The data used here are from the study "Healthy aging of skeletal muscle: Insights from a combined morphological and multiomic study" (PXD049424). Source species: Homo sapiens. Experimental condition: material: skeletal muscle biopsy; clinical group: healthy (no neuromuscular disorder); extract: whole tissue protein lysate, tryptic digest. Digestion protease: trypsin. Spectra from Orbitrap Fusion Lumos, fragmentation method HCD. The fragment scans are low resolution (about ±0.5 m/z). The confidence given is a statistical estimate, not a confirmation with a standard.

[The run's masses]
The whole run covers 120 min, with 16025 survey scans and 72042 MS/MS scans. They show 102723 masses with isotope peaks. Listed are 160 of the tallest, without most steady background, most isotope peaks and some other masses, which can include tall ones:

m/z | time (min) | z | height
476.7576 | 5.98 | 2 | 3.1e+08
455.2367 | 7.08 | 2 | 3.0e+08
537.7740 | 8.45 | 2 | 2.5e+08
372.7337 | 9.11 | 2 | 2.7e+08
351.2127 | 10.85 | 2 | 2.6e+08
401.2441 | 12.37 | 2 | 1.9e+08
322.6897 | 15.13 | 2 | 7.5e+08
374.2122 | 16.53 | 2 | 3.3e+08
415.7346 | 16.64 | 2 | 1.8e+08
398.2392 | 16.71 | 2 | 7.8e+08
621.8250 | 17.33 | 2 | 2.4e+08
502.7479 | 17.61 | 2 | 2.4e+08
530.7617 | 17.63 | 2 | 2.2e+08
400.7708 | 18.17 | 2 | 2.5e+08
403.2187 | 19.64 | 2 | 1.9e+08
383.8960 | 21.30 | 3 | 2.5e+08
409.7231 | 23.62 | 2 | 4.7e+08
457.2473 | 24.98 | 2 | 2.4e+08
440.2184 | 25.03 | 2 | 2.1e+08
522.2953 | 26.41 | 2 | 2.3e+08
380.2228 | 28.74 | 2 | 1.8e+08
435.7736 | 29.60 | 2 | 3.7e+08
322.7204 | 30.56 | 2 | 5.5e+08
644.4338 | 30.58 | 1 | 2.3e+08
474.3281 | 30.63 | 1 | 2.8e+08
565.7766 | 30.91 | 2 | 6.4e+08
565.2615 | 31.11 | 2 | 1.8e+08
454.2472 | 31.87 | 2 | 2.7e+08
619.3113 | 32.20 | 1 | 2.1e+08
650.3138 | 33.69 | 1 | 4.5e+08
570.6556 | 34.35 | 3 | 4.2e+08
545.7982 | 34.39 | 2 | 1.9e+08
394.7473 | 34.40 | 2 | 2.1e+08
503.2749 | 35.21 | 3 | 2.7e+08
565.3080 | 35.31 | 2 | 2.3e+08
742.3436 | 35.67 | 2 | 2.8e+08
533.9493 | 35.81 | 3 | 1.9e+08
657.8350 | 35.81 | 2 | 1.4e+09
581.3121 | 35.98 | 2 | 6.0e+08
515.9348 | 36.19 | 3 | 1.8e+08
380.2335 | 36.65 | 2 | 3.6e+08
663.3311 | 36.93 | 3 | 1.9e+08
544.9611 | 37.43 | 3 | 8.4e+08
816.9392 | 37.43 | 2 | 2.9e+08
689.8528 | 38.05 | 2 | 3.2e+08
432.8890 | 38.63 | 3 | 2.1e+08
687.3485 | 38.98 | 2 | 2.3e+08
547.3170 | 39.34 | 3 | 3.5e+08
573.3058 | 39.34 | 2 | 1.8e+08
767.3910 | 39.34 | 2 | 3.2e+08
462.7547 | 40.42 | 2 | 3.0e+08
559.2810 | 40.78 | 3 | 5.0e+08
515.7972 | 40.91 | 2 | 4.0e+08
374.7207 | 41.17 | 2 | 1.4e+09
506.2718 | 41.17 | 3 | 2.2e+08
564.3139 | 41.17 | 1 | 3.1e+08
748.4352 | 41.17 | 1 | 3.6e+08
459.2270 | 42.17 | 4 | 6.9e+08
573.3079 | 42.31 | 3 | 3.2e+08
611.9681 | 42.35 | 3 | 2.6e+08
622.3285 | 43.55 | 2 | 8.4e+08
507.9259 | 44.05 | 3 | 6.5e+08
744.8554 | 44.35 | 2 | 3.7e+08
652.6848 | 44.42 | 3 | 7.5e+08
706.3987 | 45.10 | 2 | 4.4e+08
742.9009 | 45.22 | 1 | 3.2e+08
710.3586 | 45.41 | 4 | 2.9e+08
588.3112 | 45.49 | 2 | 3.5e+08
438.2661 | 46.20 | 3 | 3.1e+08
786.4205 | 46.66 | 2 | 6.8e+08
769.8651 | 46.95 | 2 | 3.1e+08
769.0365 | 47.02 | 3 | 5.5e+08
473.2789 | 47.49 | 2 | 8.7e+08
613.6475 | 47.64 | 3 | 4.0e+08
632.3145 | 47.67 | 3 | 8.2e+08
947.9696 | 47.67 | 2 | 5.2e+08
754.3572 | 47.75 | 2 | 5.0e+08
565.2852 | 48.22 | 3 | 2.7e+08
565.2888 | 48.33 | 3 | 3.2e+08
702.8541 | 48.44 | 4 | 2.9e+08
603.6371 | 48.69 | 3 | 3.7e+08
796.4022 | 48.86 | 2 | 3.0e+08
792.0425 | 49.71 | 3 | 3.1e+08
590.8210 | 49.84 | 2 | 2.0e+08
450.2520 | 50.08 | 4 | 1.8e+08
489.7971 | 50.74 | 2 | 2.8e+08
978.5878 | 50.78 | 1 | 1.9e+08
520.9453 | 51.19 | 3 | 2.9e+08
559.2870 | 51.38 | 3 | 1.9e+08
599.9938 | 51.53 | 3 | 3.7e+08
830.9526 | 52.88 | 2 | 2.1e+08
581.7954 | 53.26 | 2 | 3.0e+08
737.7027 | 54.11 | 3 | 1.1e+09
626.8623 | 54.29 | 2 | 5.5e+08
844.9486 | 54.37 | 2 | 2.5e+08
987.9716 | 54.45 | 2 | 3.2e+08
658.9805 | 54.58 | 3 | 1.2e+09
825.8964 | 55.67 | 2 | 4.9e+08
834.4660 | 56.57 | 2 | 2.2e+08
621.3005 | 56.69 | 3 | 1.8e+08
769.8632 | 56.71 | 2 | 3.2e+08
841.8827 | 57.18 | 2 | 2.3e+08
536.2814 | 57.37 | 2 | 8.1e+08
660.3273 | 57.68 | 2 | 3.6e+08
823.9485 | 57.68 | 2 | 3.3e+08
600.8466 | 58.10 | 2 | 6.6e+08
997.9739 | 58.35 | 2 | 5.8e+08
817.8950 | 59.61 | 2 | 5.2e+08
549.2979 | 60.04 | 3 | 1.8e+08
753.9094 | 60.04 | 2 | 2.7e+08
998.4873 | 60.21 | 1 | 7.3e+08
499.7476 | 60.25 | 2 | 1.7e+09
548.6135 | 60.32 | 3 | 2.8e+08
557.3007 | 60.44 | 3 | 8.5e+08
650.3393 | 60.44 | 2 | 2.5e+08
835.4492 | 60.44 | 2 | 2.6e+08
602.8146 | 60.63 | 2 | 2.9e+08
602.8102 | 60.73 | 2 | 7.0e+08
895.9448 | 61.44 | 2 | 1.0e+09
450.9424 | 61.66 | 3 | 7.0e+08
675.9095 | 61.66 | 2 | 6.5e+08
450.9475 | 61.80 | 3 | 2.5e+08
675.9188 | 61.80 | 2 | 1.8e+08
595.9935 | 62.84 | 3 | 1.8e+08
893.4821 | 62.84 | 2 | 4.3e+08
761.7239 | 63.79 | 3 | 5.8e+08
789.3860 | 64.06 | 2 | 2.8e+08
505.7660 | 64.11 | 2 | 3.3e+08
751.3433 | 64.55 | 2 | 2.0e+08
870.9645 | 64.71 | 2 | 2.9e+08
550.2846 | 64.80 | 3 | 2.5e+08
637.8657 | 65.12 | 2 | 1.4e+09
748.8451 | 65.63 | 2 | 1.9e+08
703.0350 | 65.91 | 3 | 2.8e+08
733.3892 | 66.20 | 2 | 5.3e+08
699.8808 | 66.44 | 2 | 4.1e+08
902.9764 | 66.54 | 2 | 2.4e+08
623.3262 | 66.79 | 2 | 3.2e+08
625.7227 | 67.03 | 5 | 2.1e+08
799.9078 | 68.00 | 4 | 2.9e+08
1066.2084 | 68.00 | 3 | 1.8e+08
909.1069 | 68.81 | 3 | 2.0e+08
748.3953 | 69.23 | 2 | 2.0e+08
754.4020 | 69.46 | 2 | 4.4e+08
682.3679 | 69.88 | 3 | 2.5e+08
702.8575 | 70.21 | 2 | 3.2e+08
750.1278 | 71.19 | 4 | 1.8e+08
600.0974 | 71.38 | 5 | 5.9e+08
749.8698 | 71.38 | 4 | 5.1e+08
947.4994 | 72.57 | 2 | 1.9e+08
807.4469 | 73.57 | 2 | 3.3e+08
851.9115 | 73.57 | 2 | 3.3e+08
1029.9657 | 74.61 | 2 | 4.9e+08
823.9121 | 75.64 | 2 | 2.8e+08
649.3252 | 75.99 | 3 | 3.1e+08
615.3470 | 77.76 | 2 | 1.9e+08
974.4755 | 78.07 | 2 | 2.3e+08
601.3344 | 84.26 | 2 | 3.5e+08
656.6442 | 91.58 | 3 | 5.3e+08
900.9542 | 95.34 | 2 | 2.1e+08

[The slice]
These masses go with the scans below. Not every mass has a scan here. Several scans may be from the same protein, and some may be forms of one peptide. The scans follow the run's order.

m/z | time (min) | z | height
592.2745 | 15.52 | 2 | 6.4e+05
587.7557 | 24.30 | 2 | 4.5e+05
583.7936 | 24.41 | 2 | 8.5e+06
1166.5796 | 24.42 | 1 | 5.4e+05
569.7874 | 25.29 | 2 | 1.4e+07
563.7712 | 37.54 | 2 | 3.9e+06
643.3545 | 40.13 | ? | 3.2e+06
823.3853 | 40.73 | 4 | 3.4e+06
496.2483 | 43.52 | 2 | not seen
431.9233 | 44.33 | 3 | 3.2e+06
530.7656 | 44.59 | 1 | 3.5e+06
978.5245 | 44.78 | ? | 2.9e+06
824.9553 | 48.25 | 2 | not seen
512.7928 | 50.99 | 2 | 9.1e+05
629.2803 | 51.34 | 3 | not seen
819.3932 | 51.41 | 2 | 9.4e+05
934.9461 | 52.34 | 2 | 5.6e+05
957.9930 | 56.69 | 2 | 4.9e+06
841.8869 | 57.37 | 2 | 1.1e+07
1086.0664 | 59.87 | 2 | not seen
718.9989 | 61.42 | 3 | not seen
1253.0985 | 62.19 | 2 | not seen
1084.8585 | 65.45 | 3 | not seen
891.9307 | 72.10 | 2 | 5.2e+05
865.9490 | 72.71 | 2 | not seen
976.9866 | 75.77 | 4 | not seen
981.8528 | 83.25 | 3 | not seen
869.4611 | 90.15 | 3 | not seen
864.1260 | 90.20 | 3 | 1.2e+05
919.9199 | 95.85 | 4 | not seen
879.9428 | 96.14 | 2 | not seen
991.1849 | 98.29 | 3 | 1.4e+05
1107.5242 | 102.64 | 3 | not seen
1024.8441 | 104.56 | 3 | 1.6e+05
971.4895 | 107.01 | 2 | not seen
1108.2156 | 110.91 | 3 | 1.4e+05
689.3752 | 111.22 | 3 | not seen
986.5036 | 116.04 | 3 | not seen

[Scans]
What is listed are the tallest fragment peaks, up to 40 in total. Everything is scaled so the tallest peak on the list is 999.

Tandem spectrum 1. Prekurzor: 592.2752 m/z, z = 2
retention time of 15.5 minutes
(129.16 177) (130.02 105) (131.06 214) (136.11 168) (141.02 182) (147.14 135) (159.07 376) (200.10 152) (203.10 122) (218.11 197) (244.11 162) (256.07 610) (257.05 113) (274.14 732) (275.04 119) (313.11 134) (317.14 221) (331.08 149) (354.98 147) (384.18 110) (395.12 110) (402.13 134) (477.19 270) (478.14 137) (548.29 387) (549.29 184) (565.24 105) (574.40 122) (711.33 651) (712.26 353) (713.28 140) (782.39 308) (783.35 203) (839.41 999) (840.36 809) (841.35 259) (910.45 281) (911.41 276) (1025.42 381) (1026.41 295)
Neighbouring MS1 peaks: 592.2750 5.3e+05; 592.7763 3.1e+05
Proposed peptides:
  ASDAGAYAC(cam)VAK [99%]
From: Myotilin (MYOT, Q9UBF9)
Ion assignments: 147.14: y1, 218.11: y2, 477.19: y4, 548.29: y5, 711.33: y6, 782.39: y7, 839.41: y8, 910.45: y9, 1025.42: y10, 159.07: b2, 274.14: b3, 402.13: b5, 129.16: y1-H2O, 200.10: y2-H2O, 141.02: b2-H2O, 256.07: b3-H2O, 384.18: b5-H2O, 131.06: a2, 317.14: y3 or a4, 136.11: Imm-Y, 549.29: y5 iso1, 712.26: y6 iso1, 783.35: y7 iso1, 1026.41: y10 iso1

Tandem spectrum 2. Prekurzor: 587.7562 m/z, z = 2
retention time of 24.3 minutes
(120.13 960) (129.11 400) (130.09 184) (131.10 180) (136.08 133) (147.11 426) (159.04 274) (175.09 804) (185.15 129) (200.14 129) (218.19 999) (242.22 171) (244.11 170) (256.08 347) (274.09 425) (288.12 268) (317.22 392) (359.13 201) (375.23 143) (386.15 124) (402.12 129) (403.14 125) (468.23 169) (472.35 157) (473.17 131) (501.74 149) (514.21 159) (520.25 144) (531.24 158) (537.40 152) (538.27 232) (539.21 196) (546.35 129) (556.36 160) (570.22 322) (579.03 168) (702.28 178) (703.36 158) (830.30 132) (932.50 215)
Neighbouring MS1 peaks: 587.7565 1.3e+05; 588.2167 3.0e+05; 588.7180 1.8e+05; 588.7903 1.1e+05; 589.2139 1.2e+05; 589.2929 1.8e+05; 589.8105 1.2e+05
Compared with scan 1, this peptide measures about 9.04 Da lighter. The peaks in common include scan 1's b2, b3, b5, y1 and y2. Moved by the same mass: that scan's y4 to 468.23, y5 to 539.21, y6 to 702.28, y8 to 830.30.
Proposed peptides:
  ASDAGAYAC(triox)VAK [90%]
From: Myotilin (MYOT, Q9UBF9)
Ion assignments: 147.11: y1, 218.19: y2, 317.22: y3, 468.23: y4, 539.21: y5, 702.28: y6, 830.30: y8, 159.04: b2, 274.09: b3, 402.12: b5, 129.11: y1-H2O, 200.14: y2-H2O, 256.08: b3-H2O, 579.03: precursor-H2O²⁺, 136.08: Imm-Y

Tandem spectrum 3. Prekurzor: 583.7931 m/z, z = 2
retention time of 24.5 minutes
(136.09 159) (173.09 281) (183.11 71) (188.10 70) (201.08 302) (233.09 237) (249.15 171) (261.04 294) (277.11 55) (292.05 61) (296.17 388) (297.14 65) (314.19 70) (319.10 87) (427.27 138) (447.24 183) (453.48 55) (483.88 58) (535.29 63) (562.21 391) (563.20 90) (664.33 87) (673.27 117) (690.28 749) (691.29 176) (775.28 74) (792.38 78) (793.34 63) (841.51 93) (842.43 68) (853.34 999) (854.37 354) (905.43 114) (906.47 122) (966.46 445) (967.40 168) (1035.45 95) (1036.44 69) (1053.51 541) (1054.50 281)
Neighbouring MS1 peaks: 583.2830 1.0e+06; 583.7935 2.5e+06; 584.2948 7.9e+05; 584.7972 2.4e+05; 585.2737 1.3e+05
Proposed peptides:
  ISLYQDNTGR [99%]
From: Myotilin (MYOT, Q9UBF9)
Ion assignments: 447.24: y4, 562.21: y5, 690.28: y6, 853.34: y7, 427.27: y7²⁺, 966.46: y8, 483.88: y8²⁺, 1053.51: y9, 201.08: b2, 314.19: b3, 673.27: y6-NH3, 1035.45: y9-H2O, 183.11: b2-H2O, 296.17: b3-H2O, 173.09: a2, 136.09: Imm-Y, 563.20: y5 iso1, 691.29: y6 iso1, 854.37: y7 iso1, 967.40: y8 iso1, 1054.50: y9 iso1

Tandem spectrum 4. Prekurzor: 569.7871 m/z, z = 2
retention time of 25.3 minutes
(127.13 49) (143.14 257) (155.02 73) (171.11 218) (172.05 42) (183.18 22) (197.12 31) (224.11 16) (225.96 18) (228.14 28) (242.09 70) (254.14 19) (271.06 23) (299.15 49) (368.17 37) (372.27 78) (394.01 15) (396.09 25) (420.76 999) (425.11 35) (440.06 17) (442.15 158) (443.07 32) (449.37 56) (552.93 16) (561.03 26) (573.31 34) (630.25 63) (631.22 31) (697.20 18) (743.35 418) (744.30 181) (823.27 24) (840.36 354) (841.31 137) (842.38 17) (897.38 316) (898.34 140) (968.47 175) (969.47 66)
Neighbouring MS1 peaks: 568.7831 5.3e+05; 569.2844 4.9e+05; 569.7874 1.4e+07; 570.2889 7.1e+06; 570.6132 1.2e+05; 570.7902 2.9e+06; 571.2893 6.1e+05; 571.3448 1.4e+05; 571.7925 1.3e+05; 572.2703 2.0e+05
Proposed peptides: no reliable match

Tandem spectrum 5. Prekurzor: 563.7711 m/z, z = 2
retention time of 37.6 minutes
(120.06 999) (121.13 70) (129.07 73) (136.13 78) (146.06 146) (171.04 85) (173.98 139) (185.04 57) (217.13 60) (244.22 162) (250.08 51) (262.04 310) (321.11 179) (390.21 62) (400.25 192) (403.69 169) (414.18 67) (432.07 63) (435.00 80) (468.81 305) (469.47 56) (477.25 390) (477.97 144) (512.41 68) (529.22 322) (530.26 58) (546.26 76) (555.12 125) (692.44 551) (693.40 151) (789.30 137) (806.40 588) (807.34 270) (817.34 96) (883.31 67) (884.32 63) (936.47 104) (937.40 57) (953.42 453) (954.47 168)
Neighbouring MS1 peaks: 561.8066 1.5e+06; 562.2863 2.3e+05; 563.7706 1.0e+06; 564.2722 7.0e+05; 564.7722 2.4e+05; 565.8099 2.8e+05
Proposed peptides:
  (ac)-MFNYERPK [99%]
From: Myotilin (MYOT, Q9UBF9)
Ion assignments: 244.22: y2, 400.25: y3, 529.22: y4, 692.44: y5, 806.40: y6, 403.69: y6²⁺, 953.42: y7, 477.25: y7²⁺, 173.98: b1, 321.11: b2, 435.00: b3, 883.31: b6, 129.07: y1-H2O, 512.41: y4-NH3, 789.30: y6-NH3, 936.47: y7-NH3, 146.06: a1, 120.06: Imm-F, 136.13: Imm-Y, 530.26: y4 iso1, 693.40: y5 iso1, 807.34: y6 iso1, 937.40: y7-NH3 iso1, 954.47: y7 iso1

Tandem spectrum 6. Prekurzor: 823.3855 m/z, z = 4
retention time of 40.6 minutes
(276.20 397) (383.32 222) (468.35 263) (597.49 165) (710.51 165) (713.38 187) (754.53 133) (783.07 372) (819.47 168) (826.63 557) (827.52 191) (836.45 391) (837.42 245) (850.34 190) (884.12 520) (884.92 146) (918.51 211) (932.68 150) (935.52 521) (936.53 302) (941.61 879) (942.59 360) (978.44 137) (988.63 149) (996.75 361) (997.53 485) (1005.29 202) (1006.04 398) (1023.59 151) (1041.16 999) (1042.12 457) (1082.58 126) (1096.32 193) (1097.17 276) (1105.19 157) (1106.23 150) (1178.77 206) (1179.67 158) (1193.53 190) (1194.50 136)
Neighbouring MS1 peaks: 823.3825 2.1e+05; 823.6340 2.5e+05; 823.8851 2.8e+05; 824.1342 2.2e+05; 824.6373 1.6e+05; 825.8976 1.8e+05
Proposed peptides:
  LLGPQNAAAVFQAQDDSGAQDSQQHNSEHAR [99%]
From: Myotilin (MYOT, Q9UBF9)
Ion assignments: 713.38: y6, 850.34: y7, 978.44: y8, 1193.53: y10, 597.49: y10²⁺, 783.07: y14²⁺, 826.63: y15²⁺, 884.12: y16²⁺, 941.61: y17²⁺, 1005.29: y18²⁺, 1041.16: y19²⁺, 1105.19: y20²⁺, 1178.77: y21²⁺, 836.45: b9, 935.52: b10, 468.35: b10²⁺, 1082.58: b11, 819.47: b9-NH3, 918.51: b10-NH3, 383.32: y3 or b8²⁺, 754.53: y13²⁺ or b15-NH3²⁺, 837.42: b9 iso1, 936.53: b10 iso1, 1194.50: y10 iso1

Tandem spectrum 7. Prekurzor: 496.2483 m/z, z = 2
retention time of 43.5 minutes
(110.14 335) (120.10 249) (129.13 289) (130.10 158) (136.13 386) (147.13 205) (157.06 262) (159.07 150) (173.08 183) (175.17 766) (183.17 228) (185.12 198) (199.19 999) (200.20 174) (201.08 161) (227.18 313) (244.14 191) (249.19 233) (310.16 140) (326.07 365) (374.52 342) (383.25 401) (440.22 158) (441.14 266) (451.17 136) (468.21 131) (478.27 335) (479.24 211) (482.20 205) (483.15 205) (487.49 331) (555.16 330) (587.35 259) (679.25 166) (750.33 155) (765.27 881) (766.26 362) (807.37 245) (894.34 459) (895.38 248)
Proposed peptides:
  LLPLNDC(triox)R [90%]
From: Cofilin-2 (CFL2, Q9Y281)
Ion assignments: 175.17: y1, 326.07: y2, 441.14: y3, 555.16: y4, 765.27: y6, 383.25: y6²⁺, 227.18: b2, 157.06: y1-H2O, 199.19: a2, 487.49: precursor-H2O²⁺, 766.26: y6 iso1

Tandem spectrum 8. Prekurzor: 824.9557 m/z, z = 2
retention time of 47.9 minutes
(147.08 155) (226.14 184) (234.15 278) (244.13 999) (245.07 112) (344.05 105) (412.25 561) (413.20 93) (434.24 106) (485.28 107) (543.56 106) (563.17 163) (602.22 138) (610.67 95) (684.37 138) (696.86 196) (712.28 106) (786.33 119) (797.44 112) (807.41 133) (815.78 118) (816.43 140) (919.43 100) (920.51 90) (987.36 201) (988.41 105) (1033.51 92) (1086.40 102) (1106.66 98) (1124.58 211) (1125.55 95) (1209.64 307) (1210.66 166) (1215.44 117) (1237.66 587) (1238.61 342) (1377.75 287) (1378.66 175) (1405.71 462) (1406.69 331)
Proposed peptides:
  (fo)-LDVTARPNQTLPAPK [35%]
  anything else [65%]
From: Myotilin (MYOT, Q9UBF9), if the peptide is right
Ion assignments: 147.08: y1, 244.13: y2, 412.25: y4, 696.86: y13²⁺, 684.37: b6, 1124.58: b10, 1237.66: b11, 1405.71: b13, 226.14: y2-H2O, 1106.66: b10-H2O, 1209.64: a11, 1377.75: a13, 815.78: precursor-H2O²⁺, 413.20: y4 iso1, 1125.55: b10 iso1, 1238.61: b11 iso1, 1406.69: b13 iso1

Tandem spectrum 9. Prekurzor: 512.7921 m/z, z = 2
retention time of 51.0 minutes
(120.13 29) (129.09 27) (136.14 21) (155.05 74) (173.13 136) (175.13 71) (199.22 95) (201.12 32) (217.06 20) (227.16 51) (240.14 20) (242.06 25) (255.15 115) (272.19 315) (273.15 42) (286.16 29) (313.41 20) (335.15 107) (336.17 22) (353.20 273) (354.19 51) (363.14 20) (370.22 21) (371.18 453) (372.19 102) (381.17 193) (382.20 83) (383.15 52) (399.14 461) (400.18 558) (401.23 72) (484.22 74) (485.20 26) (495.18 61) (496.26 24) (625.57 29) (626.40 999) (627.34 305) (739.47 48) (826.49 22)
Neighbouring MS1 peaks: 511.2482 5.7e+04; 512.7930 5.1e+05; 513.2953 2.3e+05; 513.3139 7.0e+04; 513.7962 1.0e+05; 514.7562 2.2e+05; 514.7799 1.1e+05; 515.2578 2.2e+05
Proposed peptides:
  (pyro)-QSSIIIQPR [99%]
From: Myotilin (MYOT, Q9UBF9)
Ion assignments: 175.13: y1, 272.19: y2, 400.18: y3, 626.40: y5, 739.47: y6, 370.22: y6²⁺, 826.49: y7, 199.22: b2, 286.16: b3, 399.14: b4, 255.15: y2-NH3, 381.17: b4-H2O, 495.18: b5-NH3, 371.18: a4, 401.23: y3 iso1, 627.34: y5 iso1

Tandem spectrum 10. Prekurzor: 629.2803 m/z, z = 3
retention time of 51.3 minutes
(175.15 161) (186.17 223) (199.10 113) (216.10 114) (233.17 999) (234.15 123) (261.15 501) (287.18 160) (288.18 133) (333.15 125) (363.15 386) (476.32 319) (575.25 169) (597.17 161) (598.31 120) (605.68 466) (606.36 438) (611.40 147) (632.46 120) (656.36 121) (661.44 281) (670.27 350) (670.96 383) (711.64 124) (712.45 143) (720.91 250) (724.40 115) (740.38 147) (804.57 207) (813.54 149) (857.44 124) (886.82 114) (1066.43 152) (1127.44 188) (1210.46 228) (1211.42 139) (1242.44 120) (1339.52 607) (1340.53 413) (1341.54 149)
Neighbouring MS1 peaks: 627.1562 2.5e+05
Proposed peptides:
  IFANTPDSGC(gsh)VLGMR [85%]
  anything else [15%]
From: ATP-dependent 6-phosphofructokinase, muscle type (PFKM, P08237)
Ion assignments: 175.15: y1, 363.15: y3, 476.32: y4, 575.25: y5, 1127.44: y8, 1242.44: y9, 1339.52: y10, 670.27: y10²⁺, 720.91: y11²⁺, 813.54: y13²⁺, 886.82: y14²⁺, 261.15: b2, 656.36: b10²⁺, 661.44: y10-H2O²⁺, 233.17: a2, 1340.53: y10 iso1

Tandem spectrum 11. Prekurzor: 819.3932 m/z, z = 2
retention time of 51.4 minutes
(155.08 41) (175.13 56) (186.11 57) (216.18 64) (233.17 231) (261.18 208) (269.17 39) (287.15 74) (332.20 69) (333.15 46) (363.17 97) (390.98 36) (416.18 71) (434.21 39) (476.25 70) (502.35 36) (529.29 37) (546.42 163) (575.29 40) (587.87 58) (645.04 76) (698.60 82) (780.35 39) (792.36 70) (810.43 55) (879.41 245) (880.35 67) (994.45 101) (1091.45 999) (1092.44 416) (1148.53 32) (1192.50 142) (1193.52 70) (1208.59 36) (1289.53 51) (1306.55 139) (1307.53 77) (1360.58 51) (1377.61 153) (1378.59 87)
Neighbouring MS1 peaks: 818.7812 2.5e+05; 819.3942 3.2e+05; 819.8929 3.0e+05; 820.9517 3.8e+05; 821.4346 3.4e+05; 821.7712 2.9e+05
Relative to scan 10, the neutral mass is about 248.05 Da lighter. Recurring here: that scan's b2, y1, y3, y4 and y5. Moved by the same mass, divided by the ion's charge: that scan's y8 to 879.41, y9 to 994.45, y10 to 1091.45, y10²⁺ to 546.42.
Proposed peptides:
  IFANTPDSGC(cam)VLGMR [99%]
From: ATP-dependent 6-phosphofructokinase, muscle type (PFKM, P08237)
Ion assignments: 175.13: y1, 363.17: y3, 476.25: y4, 575.29: y5, 792.36: y7, 879.41: y8, 994.45: y9, 1091.45: y10, 546.42: y10²⁺, 1192.50: y11, 1306.55: y12, 1377.61: y13, 261.18: b2, 332.20: b3, 587.87: y11-H2O²⁺, 1289.53: y12-NH3, 1360.58: y13-NH3, 529.29: b5-H2O, 233.17: a2, 810.43: precursor-H2O²⁺, 880.35: y8 iso1, 1092.44: y10 iso1, 1193.52: y11 iso1, 1307.53: y12 iso1, 1378.59: y13 iso1

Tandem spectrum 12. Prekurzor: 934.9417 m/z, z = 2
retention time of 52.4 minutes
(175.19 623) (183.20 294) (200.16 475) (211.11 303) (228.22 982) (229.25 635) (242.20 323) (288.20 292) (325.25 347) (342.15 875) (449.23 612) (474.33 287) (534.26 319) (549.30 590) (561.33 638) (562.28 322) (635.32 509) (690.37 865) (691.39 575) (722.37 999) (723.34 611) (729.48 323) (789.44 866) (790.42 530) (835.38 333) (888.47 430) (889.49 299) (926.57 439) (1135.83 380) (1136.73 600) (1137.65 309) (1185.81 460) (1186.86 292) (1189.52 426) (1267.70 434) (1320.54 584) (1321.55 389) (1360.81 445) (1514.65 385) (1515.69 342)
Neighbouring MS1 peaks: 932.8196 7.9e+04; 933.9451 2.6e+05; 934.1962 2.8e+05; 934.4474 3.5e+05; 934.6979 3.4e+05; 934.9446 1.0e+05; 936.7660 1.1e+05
Proposed peptides:
  (fo)-NVLGHMQQGGSPTPFDR [55%]
  anything else [45%]
From: ATP-dependent 6-phosphofructokinase, muscle type (PFKM, P08237), if the peptide is right
Ion assignments: 175.19: y1, 534.26: y4, 635.32: y5, 1189.52: y11, 1320.54: y12, 729.48: y13²⁺, 1514.65: y14, 242.20: b2, 549.30: b5, 1321.55: y12 iso1, 1515.69: y14 iso1

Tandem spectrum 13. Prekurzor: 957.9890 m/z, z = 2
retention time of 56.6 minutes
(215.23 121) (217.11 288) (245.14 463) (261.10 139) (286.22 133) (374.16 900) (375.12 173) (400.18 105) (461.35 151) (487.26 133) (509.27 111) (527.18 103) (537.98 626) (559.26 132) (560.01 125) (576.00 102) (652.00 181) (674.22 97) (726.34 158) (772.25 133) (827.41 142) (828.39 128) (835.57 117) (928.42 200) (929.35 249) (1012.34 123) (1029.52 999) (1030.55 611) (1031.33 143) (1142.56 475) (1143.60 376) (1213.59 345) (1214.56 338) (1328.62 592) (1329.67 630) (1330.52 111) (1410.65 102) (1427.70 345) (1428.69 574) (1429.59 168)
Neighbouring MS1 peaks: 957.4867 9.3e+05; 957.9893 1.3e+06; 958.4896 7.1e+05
Proposed peptides:
  IMEIVDAITTTAQSHQR isolated at M+1 [90%]
From: ATP-dependent 6-phosphofructokinase, muscle type (PFKM, P08237)
Ion assignments: 527.18: y4, 726.34: y6, 827.41: y7, 928.42: y8, 1029.52: y9, 1142.56: y10, 1213.59: y11, 1328.62: y12, 1427.70: y13, 835.57: y15²⁺, 245.14: b2, 374.16: b3, 487.26: b4, 772.25: b7, 286.22: y2-NH3, 509.27: y4-H2O, 1410.65: y13-NH3, 217.11: a2, 375.12: b3 iso1, 1030.55: y9 iso1, 1143.60: y10 iso1

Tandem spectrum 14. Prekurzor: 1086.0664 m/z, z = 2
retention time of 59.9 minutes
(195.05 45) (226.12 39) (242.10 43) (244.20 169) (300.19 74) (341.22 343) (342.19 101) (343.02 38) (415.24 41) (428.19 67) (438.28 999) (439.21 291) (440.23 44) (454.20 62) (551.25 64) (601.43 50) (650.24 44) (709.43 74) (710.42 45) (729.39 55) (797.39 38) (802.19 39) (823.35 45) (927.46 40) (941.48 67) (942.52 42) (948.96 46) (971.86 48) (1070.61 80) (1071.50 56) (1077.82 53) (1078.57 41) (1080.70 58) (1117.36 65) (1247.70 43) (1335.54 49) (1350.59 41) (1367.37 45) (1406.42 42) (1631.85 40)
Proposed peptides:
  VLEGDSVKLEC(triox)QISAIPPPK [40%]
  anything else [60%]
From: Myotilin (MYOT, Q9UBF9), if the peptide is right
Ion assignments: 244.20: y2, 341.22: y3, 438.28: y4, 709.43: y7, 342.19: b3, 601.43: b6, 941.48: b9, 1070.61: b10, 226.12: y2-H2O, 195.05: b2-H2O, 439.21: y4 iso1, 942.52: b9 iso1, 1071.50: b10 iso1

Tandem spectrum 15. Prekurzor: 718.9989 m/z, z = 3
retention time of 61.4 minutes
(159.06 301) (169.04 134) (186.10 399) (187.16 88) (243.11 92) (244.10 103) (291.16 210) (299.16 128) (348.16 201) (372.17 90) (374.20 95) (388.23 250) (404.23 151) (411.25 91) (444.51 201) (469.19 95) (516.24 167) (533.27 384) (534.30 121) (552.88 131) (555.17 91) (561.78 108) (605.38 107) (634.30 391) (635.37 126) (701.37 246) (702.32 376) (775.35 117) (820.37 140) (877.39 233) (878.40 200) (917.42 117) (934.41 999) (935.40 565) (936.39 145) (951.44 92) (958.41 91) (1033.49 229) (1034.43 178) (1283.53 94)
Proposed peptides:
  GQIEEAGWSYVGGWTGQGGSK isolated at M+1 [85%]
  anything else [15%]
From: ATP-dependent 6-phosphofructokinase, muscle type (PFKM, P08237)
Ion assignments: 291.16: y3, 348.16: y4, 533.27: y6, 634.30: y7, 820.37: y8, 877.39: y9, 934.41: y10, 1033.49: y11, 1283.53: y13, 186.10: b2, 299.16: b3, 958.41: b9, 516.24: y6-NH3, 917.42: y10-NH3, 169.04: b2-NH3, 159.06: Imm-W, 534.30: y6 iso1, 635.37: y7 iso1, 935.40: y10 iso1, 1034.43: y11 iso1

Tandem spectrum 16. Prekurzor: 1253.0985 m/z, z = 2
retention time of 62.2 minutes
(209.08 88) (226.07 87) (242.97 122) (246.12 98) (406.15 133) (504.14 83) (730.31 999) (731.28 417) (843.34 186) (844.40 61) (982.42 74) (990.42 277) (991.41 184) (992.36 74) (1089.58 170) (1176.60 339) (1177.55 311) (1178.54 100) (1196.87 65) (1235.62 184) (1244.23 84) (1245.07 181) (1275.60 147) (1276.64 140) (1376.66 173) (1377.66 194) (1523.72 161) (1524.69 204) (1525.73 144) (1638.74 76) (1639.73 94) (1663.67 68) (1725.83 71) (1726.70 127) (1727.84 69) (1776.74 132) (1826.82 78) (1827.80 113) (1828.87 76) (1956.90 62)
Proposed peptides:
  NKYGSETSDFTVSVFIPEEEAR [99%]
From: Myomesin-1 (MYOM1, P52179)
Ion assignments: 246.12: y2, 504.14: y4, 730.31: y6, 843.34: y7, 990.42: y8, 1089.58: y9, 1176.60: y10, 1275.60: y11, 1376.66: y12, 1523.72: y13, 1638.74: y14, 1725.83: y15, 1826.82: y16, 242.97: b2, 406.15: b3, 982.42: b9, 226.07: b2-NH3, 1244.23: precursor-H2O²⁺, 1245.07: precursor-NH3²⁺, 731.28: y6 iso1, 844.40: y7 iso1, 991.41: y8 iso1, 1177.55: y10 iso1, 1276.64: y11 iso1, 1639.73: y14 iso1

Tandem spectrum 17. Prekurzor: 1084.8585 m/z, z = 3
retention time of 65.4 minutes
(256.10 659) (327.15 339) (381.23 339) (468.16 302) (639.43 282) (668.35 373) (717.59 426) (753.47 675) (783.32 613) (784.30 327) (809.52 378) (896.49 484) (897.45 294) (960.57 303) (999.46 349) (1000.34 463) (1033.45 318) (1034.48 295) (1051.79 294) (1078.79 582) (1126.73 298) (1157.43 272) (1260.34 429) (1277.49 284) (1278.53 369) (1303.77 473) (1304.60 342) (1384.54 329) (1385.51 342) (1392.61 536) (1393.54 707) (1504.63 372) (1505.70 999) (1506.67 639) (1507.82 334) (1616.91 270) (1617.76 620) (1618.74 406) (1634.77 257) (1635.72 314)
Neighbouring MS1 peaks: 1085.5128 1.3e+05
Proposed peptides:
  VGVVQYSHEGTFEAIQ(-nh3)LDDERIDSLSSFK [60%]
  anything else [40%]
From: Collagen alpha-2(VI) chain (COL6A2, P12110), if the peptide is right
Ion assignments: 381.23: y3, 468.16: y4, 668.35: y6, 783.32: y7, 896.49: y8, 1635.72: y14, 1260.34: y22²⁺, 1385.51: y24²⁺, 1051.79: y28³⁺, 256.10: b3, 999.46: b9, 1157.43: b11, 717.59: b13²⁺, 1504.63: b14, 1617.76: b15, 809.52: b15²⁺, 1393.54: b25²⁺, 1078.79: precursor-H2O³⁺, 784.30: y7 iso1, 897.45: y8 iso1, 1618.74: b15 iso1

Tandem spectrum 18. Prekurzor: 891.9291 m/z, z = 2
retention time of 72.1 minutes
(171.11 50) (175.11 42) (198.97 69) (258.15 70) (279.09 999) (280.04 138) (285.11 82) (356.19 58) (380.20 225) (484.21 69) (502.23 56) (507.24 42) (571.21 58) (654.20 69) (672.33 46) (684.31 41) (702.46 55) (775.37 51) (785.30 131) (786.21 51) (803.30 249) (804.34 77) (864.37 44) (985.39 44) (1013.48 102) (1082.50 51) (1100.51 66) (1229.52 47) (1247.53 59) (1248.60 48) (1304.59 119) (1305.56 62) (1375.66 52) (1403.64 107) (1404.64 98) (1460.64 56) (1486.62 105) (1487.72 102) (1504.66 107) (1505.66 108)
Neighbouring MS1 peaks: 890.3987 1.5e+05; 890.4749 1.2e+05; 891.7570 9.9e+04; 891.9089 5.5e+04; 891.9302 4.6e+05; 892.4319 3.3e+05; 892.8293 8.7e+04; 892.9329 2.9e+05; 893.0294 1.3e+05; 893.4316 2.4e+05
Proposed peptides:
  FHAGASTMPLSFGVTPY [99%]
From: Myomesin-1 (MYOM1, P52179)
Ion assignments: 279.09: y2, 380.20: y3, 285.11: b2, 356.19: b3, 484.21: b5, 571.21: b6, 672.33: b7, 803.30: b8, 1013.48: b10, 507.24: b10²⁺, 1100.51: b11, 1247.53: b12, 1304.59: b13, 1403.64: b14, 702.46: b14²⁺, 1504.66: b15, 654.20: b7-H2O, 785.30: b8-H2O, 1082.50: b11-H2O, 1229.52: b12-H2O, 1486.62: b15-H2O, 775.37: a8, 985.39: a10, 1375.66: a14, 786.21: b8-H2O iso1, 804.34: b8 iso1, 1248.60: b12 iso1, 1305.56: b13 iso1, 1404.64: b14 iso1, 1487.72: b15-H2O iso1, 1505.66: b15 iso1

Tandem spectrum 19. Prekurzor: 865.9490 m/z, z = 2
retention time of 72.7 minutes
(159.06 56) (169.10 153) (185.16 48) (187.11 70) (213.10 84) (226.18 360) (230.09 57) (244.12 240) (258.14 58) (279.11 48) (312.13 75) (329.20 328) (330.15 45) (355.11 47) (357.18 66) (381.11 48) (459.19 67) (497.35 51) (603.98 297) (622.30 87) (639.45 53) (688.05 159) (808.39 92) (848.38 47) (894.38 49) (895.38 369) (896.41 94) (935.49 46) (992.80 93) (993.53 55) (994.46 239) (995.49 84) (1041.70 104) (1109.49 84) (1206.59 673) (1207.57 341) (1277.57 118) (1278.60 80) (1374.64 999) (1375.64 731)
Proposed peptides:
  VSGLPAPDVSWYLNGR [99%]
From: Myotilin (MYOT, Q9UBF9)
Ion assignments: 459.19: y4, 808.39: y6, 895.38: y7, 994.46: y8, 1206.59: y10, 603.98: y10²⁺, 1277.57: y11, 639.45: y11²⁺, 1374.64: y12, 688.05: y12²⁺, 187.11: b2, 244.12: b3, 357.18: b4, 169.10: b2-H2O, 226.18: b3-H2O, 329.20: a4, 497.35: a6, 622.30: y5 or b7, 1109.49: y9 or b11, 896.41: y7 iso1, 995.49: y8 iso1, 1207.57: y10 iso1, 1278.60: y11 iso1, 1375.64: y12 iso1

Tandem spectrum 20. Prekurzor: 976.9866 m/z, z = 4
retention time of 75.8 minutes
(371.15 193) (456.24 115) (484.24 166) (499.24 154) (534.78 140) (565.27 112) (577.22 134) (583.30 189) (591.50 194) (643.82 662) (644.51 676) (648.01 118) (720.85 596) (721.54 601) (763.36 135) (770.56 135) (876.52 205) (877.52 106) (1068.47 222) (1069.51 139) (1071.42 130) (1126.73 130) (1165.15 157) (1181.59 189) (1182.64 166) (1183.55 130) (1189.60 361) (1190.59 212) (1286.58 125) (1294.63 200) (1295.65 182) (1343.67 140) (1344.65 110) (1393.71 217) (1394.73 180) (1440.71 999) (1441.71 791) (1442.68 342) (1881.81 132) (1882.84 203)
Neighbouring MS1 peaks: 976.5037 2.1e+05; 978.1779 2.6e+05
Proposed peptides:
  SR(cit)PSAPWTGQIIVTEEEPSEGIVPGPPTDLSVTEATR [45%]
  SRPSAPWTGQ(deam)IIVTEEEPSEGIVPGPPTDLSVTEATR [20%]
  SRPSAPWTGQIIVTEEEPSEGIVPGPPTDLSVTEATR isolated at M+1 [10%]
  anything else [25%]
From: Myomesin-1 (MYOM1, P52179), if the peptide is right
Ion assignments (best match): 577.22: y5, 763.36: y7, 876.52: y8, 1189.60: y11, 1286.58: y12, 643.82: y12²⁺, 1343.67: y13, 1440.71: y14, 720.85: y14²⁺, 770.56: y15²⁺, 1882.84: b17, 1190.59: y11 iso1, 1344.65: y13 iso1, 1441.71: y14 iso1

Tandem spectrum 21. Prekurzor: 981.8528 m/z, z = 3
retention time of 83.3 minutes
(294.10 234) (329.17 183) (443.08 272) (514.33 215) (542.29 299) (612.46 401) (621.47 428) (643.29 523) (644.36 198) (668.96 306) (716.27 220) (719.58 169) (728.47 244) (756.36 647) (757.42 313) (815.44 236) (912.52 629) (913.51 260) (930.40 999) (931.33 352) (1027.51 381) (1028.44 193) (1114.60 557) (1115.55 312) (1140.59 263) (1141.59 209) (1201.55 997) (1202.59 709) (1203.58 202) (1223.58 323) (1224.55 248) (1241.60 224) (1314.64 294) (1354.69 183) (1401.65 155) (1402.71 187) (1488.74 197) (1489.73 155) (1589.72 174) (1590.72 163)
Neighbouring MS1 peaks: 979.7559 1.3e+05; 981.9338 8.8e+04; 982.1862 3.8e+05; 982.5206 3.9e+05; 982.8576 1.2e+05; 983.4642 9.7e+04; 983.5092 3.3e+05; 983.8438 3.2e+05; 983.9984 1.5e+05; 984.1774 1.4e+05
Proposed peptides:
  YRIPADVDPLTITSSLSSDGVLTVNGPR [99%]
From: Alpha-crystallin B chain (CRYAB, P02511)
Ion assignments: 329.17: y3, 443.08: y4, 542.29: y5, 643.29: y6, 756.36: y7, 912.52: y9, 1201.55: y12, 1314.64: y13, 1401.65: y14, 1488.74: y15, 1589.72: y16, 716.27: b6, 815.44: b7, 930.40: b8, 1140.59: b10, 1241.60: b11, 621.47: b11²⁺, 1354.69: b12, 728.47: b13²⁺, 1223.58: b11-H2O, 514.33: b9²⁺ or y10²⁺, 1027.51: y10 or b9, 1114.60: y11 or y22²⁺, 644.36: y6 iso1, 757.42: y7 iso1, 913.51: y9 iso1, 931.33: b8 iso1, 1141.59: b10 iso1, 1202.59: y12 iso1, 1489.73: y15 iso1, 1590.72: y16 iso1

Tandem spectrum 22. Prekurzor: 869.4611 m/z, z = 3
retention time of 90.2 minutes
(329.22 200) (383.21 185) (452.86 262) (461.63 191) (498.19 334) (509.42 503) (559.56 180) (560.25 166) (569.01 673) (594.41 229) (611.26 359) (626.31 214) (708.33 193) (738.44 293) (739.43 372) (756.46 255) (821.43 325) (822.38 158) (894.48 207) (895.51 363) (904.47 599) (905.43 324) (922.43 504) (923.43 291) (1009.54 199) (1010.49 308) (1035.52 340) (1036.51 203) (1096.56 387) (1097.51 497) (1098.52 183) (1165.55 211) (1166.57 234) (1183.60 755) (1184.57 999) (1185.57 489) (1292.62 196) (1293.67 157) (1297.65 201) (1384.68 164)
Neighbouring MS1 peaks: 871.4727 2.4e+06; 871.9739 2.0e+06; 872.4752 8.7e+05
Proposed peptides:
  IPADVDPLTITSSLSSD(-h2o)GVLTVNGPR [30%]
  IPADVDPLTITSSLSS(-h2o)DGVLTVNGPR [5%]
  anything else [65%]
Positional isomers that this scan does not fully resolve.
From: Alpha-crystallin B chain (CRYAB, P02511), if the peptide is right
Ion assignments (best match): 329.22: y3, 756.46: y7, 1009.54: y10, 1096.56: y11, 1183.60: y12, 611.26: b6, 708.33: b7, 821.43: b8, 922.43: b9, 1035.52: b10, 626.31: y6-NH3, 738.44: y7-H2O, 739.43: y7-NH3, 895.51: y9-NH3, 1165.55: y12-H2O, 1166.57: y12-NH3, 904.47: b9-H2O, 1292.62: b13-H2O, 894.48: y9-H2O or a9, 822.38: b8 iso1, 905.43: b9-H2O iso1, 923.43: b9 iso1, 1036.51: b10 iso1, 1293.67: b13-H2O iso1

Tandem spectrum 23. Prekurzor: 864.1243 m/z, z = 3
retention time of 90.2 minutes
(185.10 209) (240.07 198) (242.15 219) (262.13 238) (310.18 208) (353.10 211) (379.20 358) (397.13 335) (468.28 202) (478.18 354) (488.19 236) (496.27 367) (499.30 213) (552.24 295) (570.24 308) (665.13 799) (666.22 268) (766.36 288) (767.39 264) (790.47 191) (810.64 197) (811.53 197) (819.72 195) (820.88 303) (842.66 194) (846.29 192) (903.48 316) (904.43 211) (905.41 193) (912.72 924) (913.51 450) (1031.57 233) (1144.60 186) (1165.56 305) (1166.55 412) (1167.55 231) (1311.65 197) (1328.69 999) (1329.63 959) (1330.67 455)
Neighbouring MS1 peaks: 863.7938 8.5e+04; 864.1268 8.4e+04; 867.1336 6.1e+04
Proposed peptides:
  EQLQAPVPPDSVPSLQNMGLLLDK isolated at M+1 [90%]
From: Pre-B-cell leukemia transcription factor-interacting protein 1 (PBXIP1, Q96AQ6)
Ion assignments: 262.13: y2, 488.19: y4, 903.48: y8, 1031.57: y9, 1144.60: y10, 1328.69: y12, 665.13: y12²⁺, 912.72: y17²⁺, 1166.55: y22²⁺, 499.30: b4, 570.24: b5, 766.36: b7, 1311.65: y12-NH3, 240.07: b2-H2O, 353.10: b3-H2O, 552.24: b5-H2O, 904.43: y8 iso1, 1329.63: y12 iso1

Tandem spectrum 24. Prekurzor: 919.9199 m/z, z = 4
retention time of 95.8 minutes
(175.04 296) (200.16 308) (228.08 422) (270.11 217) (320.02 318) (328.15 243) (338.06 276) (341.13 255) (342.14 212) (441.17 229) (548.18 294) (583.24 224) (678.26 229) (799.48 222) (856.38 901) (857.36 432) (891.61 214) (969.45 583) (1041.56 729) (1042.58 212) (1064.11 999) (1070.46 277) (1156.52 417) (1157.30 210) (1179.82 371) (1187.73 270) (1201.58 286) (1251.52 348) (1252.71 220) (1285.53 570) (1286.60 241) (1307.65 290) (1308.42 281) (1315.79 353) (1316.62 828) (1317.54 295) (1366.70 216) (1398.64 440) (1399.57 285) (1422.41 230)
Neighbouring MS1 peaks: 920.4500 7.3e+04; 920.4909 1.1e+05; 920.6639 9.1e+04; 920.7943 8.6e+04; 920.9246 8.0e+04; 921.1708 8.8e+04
Proposed peptides:
  SSYLNIVGLVGSIDNDFC(gsh)GTDMTIGTDSALHR [35%]
  anything else [65%]
From: ATP-dependent 6-phosphofructokinase, muscle type (PFKM, P08237), if the peptide is right
Ion assignments: 583.24: y5, 799.48: y7, 856.38: y8, 969.45: y9, 1070.46: y10, 1201.58: y11, 1316.62: y12, 1187.73: y19²⁺, 1315.79: y22²⁺, 1422.41: y24²⁺, 338.06: b3, 678.26: b6, 320.02: b3-H2O, 548.18: b5-NH3, 175.04: y1 or b2, 857.36: y8 iso1, 1317.54: y12 iso1

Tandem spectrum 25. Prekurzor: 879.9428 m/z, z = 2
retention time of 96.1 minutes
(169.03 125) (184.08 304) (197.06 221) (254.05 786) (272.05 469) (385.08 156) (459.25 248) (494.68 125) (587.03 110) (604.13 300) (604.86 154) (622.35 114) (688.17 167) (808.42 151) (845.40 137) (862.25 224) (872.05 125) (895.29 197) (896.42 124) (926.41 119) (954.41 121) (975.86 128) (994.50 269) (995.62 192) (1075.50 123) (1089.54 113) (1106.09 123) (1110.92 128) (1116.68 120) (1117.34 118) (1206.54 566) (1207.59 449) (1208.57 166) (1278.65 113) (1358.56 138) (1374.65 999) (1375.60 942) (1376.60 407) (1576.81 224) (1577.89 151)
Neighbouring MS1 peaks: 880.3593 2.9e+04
Compared with scan 19, the neutral mass is about 27.99 Da heavier. Recurring here: that scan's y4, y6, y7, y8, y10 and y12. Moved by the same mass: scan 19's b3 to 272.05, b4 to 385.08.
Proposed peptides:
  (fo)-VSGLPAPDVSWYLNGR [85%]
  anything else [15%]
From: Myotilin (MYOT, Q9UBF9)
Ion assignments: 459.25: y4, 808.42: y6, 895.29: y7, 994.50: y8, 1206.54: y10, 1374.65: y12, 272.05: b3, 385.08: b4, 197.06: b2-H2O, 254.05: b3-H2O, 604.13: y10²⁺ or y5-H2O, 622.35: y5 or a7, 896.42: y7 iso1, 995.62: y8 iso1, 1207.59: y10 iso1, 1375.60: y12 iso1

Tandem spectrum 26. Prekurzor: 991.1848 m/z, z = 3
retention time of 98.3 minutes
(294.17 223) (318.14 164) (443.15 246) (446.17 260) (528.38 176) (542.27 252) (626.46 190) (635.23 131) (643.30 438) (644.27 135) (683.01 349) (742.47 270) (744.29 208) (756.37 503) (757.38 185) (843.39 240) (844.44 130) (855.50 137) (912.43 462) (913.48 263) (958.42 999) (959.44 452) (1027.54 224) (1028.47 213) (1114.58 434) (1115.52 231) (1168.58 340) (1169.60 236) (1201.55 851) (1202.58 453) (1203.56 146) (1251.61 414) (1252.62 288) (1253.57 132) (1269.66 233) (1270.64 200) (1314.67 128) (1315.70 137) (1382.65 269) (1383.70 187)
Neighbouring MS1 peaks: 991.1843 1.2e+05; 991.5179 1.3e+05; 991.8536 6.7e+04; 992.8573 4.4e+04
Relative to scan 21, the neutral mass is about 28.00 Da heavier. The peaks in common include that scan's y4, y5, y6, y7, y9, y12 and y13. Moved by the same mass: that scan's b6 to 744.29, b7 to 843.39, b8 to 958.42, b10 to 1168.58, b11 to 1269.66.
Proposed peptides:
  (fo)-YRIPADVDPLTITSSLSSDGVLTVNGPR [60%]
  anything else [40%]
From: Alpha-crystallin B chain (CRYAB, P02511), if the peptide is right
Ion assignments: 443.15: y4, 542.27: y5, 643.30: y6, 756.37: y7, 855.50: y8, 912.43: y9, 1027.54: y10, 1114.58: y11, 1201.55: y12, 1314.67: y13, 744.29: b6, 843.39: b7, 958.42: b8, 528.38: b9²⁺, 1168.58: b10, 1269.66: b11, 635.23: b11²⁺, 1382.65: b12, 742.47: b13²⁺, 1251.61: b11-H2O, 644.27: y6 iso1, 757.38: y7 iso1, 844.44: b7 iso1, 913.48: y9 iso1, 959.44: b8 iso1, 1115.52: y11 iso1, 1169.60: b10 iso1, 1202.58: y12 iso1, 1270.64: b11 iso1, 1383.70: b12 iso1

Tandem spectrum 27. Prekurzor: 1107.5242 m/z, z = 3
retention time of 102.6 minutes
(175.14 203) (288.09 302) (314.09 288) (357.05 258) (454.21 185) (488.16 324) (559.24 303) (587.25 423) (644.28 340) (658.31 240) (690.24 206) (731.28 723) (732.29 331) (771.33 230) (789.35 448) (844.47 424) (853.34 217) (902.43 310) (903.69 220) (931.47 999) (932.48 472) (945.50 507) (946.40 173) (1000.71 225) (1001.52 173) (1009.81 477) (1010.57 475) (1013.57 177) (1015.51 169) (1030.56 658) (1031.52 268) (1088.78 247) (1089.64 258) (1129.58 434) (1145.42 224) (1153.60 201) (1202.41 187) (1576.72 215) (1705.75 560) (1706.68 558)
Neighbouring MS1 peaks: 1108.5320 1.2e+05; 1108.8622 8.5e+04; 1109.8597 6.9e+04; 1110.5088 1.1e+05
Proposed peptides:
  MGVEAVMALLEGTPDTPAC(gsh)VVSLSGNQAVR [85%]
  anything else [15%]
From: ATP-dependent 6-phosphofructokinase, muscle type (PFKM, P08237)
Ion assignments: 175.14: y1, 644.28: y6, 731.28: y7, 844.47: y8, 931.47: y9, 1030.56: y10, 1129.58: y11, 1705.75: y14, 853.34: y14²⁺, 903.69: y15²⁺, 1009.81: y17²⁺, 1088.78: y19²⁺, 1153.60: y20²⁺, 288.09: b3, 488.16: b5, 789.35: b8, 902.43: b9, 1015.51: b10, 1013.57: y10-NH3, 771.33: b8-H2O, 559.24: a6, 690.24: a7, 587.25: y5 or b6, 732.29: y7 iso1, 932.48: y9 iso1, 1031.52: y10 iso1, 1706.68: y14 iso1

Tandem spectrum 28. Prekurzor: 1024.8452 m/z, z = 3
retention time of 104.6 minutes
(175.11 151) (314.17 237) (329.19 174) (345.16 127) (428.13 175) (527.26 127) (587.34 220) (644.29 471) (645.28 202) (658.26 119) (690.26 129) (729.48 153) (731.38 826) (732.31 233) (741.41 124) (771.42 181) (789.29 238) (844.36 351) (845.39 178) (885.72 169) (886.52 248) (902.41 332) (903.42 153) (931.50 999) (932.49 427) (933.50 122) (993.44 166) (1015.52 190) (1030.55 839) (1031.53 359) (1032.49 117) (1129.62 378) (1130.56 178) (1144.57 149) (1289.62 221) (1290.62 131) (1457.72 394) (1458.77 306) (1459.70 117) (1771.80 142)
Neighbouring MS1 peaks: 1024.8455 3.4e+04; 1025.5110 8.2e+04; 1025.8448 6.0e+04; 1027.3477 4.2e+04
Against scan 27, the neutral mass is about 248.04 Da lighter. The peaks in common include scan 27's b10, y1, y6, y7, y8, y9, y10 and y11. Moved by the same mass, divided by the ion's charge: scan 27's y14 to 1457.72, y14²⁺ to 729.48, y17²⁺ to 885.72.
Proposed peptides:
  MGVEAVMALLEGTPDTPAC(cam)VVSLSGNQAVR [99%]
From: ATP-dependent 6-phosphofructokinase, muscle type (PFKM, P08237)
Ion assignments: 175.11: y1, 345.16: y3, 587.34: y5, 644.29: y6, 731.38: y7, 844.36: y8, 931.50: y9, 1030.55: y10, 1129.62: y11, 1289.62: y12, 1457.72: y14, 729.48: y14²⁺, 885.72: y17²⁺, 789.29: b8, 902.41: b9, 1015.52: b10, 1144.57: b11, 690.26: a7, 645.28: y6 iso1, 732.31: y7 iso1, 845.39: y8 iso1, 903.42: b9 iso1, 932.49: y9 iso1, 1031.53: y10 iso1, 1130.56: y11 iso1, 1290.62: y12 iso1, 1458.77: y14 iso1

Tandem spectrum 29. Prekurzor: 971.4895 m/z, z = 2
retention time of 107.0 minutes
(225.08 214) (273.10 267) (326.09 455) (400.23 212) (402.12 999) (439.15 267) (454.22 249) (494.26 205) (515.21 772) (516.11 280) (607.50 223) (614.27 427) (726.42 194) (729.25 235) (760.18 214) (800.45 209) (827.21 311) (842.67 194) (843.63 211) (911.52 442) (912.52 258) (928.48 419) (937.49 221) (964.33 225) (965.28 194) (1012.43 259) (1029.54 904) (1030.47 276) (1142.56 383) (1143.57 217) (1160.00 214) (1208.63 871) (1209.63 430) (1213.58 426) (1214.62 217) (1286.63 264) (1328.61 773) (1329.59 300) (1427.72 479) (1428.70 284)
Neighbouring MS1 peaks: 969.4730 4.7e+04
Proposed peptides:
  (fo)-IMEIVDAITTTAQSHQR [85%]
  anything else [15%]
From: ATP-dependent 6-phosphofructokinase, muscle type (PFKM, P08237)
Ion assignments: 726.42: y6, 827.21: y7, 928.48: y8, 1029.54: y9, 1142.56: y10, 1213.58: y11, 607.50: y11²⁺, 1328.61: y12, 1427.72: y13, 273.10: b2, 402.12: b3, 515.21: b4, 614.27: b5, 729.25: b6, 800.45: b7, 1012.43: y9-NH3, 516.11: b4 iso1, 1030.47: y9 iso1, 1143.57: y10 iso1, 1214.62: y11 iso1, 1329.59: y12 iso1, 1428.70: y13 iso1

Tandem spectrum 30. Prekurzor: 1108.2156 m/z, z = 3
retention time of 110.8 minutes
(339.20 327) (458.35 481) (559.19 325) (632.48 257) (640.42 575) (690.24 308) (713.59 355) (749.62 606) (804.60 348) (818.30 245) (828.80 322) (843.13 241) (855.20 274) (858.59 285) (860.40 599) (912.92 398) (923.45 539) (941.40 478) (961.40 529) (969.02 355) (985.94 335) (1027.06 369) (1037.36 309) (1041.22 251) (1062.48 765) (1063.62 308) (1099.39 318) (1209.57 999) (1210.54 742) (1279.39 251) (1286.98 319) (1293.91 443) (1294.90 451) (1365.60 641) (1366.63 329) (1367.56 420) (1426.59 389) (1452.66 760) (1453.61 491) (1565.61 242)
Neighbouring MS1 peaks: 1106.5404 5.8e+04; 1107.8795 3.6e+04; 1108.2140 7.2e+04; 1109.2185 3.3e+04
Proposed peptides:
  HPEDVLSYPQLFAAGMLSGVFTTGIMTPGER isolated at M+1 [90%]
From: Mitochondrial carnitine/acylcarnitine carrier protein (SLC25A20, O43772)
Ion assignments: 458.35: y4, 559.19: y5, 690.24: y6, 860.40: y8, 961.40: y9, 1062.48: y10, 1209.57: y11, 1365.60: y13, 1452.66: y14, 912.92: y18²⁺, 941.40: b8, 1279.39: b11, 640.42: b11²⁺, 1426.59: b12, 749.62: b13²⁺, 1063.62: y10 iso1, 1210.54: y11 iso1, 1366.63: y13 iso1, 1453.61: y14 iso1

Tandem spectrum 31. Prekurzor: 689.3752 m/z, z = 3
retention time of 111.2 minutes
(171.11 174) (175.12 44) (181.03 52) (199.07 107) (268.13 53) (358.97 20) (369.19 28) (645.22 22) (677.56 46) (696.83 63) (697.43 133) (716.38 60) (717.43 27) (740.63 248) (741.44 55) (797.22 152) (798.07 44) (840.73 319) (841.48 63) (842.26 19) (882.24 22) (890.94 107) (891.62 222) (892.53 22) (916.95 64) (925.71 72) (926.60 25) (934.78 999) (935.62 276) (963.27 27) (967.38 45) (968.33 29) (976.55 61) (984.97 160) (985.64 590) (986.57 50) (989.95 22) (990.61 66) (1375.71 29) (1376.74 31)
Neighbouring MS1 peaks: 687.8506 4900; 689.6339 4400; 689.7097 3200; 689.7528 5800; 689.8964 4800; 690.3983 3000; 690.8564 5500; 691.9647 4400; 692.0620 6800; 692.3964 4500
Proposed peptides:
  PTSTSLSPFYLRPPSFLR [99%]
From: Alpha-crystallin B chain (CRYAB, P02511)
Ion assignments: 175.12: y1, 716.38: y6, 985.64: y8, 696.83: y11²⁺, 740.63: y12²⁺, 797.22: y13²⁺, 840.73: y14²⁺, 890.94: y15²⁺, 934.78: y16²⁺, 984.97: y17²⁺, 199.07: b2, 1375.71: y11-NH3, 925.71: y16-H2O²⁺, 181.03: b2-H2O, 268.13: b3-H2O, 369.19: b4-H2O, 171.11: a2, 717.43: y6 iso1, 986.57: y8 iso1, 1376.74: y11-NH3 iso1

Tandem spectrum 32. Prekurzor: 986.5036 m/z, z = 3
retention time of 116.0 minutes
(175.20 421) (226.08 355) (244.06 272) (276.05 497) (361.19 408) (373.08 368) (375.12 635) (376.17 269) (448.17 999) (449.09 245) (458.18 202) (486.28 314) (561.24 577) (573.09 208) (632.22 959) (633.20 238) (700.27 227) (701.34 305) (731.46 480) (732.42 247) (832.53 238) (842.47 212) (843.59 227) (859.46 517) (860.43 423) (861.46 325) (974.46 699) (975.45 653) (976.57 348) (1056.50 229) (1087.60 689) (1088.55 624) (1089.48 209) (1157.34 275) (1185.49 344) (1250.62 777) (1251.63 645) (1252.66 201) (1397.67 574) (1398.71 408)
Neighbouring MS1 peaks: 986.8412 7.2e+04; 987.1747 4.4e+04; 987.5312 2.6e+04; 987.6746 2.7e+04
Proposed peptides:
  QFVPQFISQLQNEFYLDQVALSWR isolated at M+1 [75%]
  anything else [25%]
From: Collagen alpha-2(VI) chain (COL6A2, P12110), if the peptide is right
Ion assignments: 175.20: y1, 361.19: y2, 448.17: y3, 561.24: y4, 632.22: y5, 731.46: y6, 859.46: y7, 974.46: y8, 1087.60: y9, 1250.62: y10, 1397.67: y11, 276.05: b2, 375.12: b3, 832.53: a7, 842.47: b7-H2O or y7-NH3, 449.09: y3 iso1, 633.20: y5 iso1, 732.42: y6 iso1, 1251.63: y10 iso1, 1398.71: y11 iso1

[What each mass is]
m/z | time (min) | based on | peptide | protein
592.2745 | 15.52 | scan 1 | ASDAGAYAC(cam)VAK | MYOT
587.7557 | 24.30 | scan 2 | ASDAGAYAC(triox)VAK | MYOT
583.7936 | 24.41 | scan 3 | ISLYQDNTGR | MYOT
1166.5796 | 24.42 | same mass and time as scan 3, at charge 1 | ISLYQDNTGR | MYOT
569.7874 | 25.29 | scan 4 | no label | -
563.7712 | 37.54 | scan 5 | (ac)-MFNYERPK | MYOT
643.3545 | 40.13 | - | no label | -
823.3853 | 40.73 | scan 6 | LLGPQNAAAVFQAQDDSGAQDSQQHNSEHAR | MYOT
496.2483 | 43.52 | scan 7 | LLPLNDC(triox)R | CFL2
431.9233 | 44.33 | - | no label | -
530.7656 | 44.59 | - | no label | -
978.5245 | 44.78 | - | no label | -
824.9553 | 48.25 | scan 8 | (fo)-LDVTARPNQTLPAPK (only a guess) | MYOT, if the peptide is right
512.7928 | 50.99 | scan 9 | (pyro)-QSSIIIQPR | MYOT
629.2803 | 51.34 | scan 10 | IFANTPDSGC(gsh)VLGMR | PFKM
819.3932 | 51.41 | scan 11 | IFANTPDSGC(cam)VLGMR | PFKM
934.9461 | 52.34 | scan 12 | (fo)-NVLGHMQQGGSPTPFDR (uncertain) | PFKM, if the peptide is right
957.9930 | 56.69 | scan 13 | IMEIVDAITTTAQSHQR isolated at M+1 | PFKM
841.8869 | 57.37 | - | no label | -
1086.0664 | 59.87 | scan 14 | VLEGDSVKLEC(triox)QISAIPPPK (only a guess) | MYOT, if the peptide is right
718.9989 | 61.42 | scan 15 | GQIEEAGWSYVGGWTGQGGSK isolated at M+1 | PFKM
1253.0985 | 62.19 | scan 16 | NKYGSETSDFTVSVFIPEEEAR | MYOM1
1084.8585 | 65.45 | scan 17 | VGVVQYSHEGTFEAIQ(-nh3)LDDERIDSLSSFK (uncertain) | COL6A2, if the peptide is right
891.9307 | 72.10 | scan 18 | FHAGASTMPLSFGVTPY | MYOM1
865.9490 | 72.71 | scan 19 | VSGLPAPDVSWYLNGR | MYOT
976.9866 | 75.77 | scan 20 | SR(cit)PSAPWTGQIIVTEEEPSEGIVPGPPTDLSVTEATR (only a guess) | MYOM1, if the peptide is right
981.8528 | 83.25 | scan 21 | YRIPADVDPLTITSSLSSDGVLTVNGPR | CRYAB
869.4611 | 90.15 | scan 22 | IPADVDPLTITSSLSSD(-h2o)GVLTVNGPR (only a guess) | CRYAB, if the peptide is right
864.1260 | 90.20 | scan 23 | EQLQAPVPPDSVPSLQNMGLLLDK isolated at M+1 | PBXIP1
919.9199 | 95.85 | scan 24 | SSYLNIVGLVGSIDNDFC(gsh)GTDMTIGTDSALHR (only a guess) | PFKM, if the peptide is right
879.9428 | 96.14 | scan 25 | (fo)-VSGLPAPDVSWYLNGR | MYOT
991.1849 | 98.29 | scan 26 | (fo)-YRIPADVDPLTITSSLSSDGVLTVNGPR (uncertain) | CRYAB, if the peptide is right
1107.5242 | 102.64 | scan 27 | MGVEAVMALLEGTPDTPAC(gsh)VVSLSGNQAVR | PFKM
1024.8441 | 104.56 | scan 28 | MGVEAVMALLEGTPDTPAC(cam)VVSLSGNQAVR | PFKM
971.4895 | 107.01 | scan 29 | (fo)-IMEIVDAITTTAQSHQR | PFKM
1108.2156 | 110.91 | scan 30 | HPEDVLSYPQLFAAGMLSGVFTTGIMTPGER isolated at M+1 | SLC25A20
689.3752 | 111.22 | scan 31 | PTSTSLSPFYLRPPSFLR | CRYAB
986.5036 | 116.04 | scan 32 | QFVPQFISQLQNEFYLDQVALSWR isolated at M+1 (uncertain) | COL6A2, if the peptide is right

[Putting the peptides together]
- Scans 1, 2, 3, 5, 6, 9, 19 and 25: 6 peptides of Myotilin (MYOT, Q9UBF9). These scans cover residues 1-8, 37-45, 189-219, 273-288, 315-326 and 396-405 of its 498 residues. Scans 8 and 14 may belong here too.
- Scans 10, 11, 13, 15, 27, 28 and 29: 4 peptides of ATP-dependent 6-phosphofructokinase, muscle type (PFKM, P08237). These scans cover residues 185-201, 316-345, 446-466 and 700-714 of its 780 residues. Scans 12 and 24 may belong here too.
- Scans 16 and 18: 2 peptides of Myomesin-1 (MYOM1, P52179). These scans cover residues 381-397 and 1650-1671 of its 1685 residues. Scan 20 may belong here too.
- Scans 21 and 31: 2 peptides of Alpha-crystallin B chain (CRYAB, P02511). These scans cover residues 39-56 and 122-149 of its 175 residues. Scans 22 and 26 may belong here too.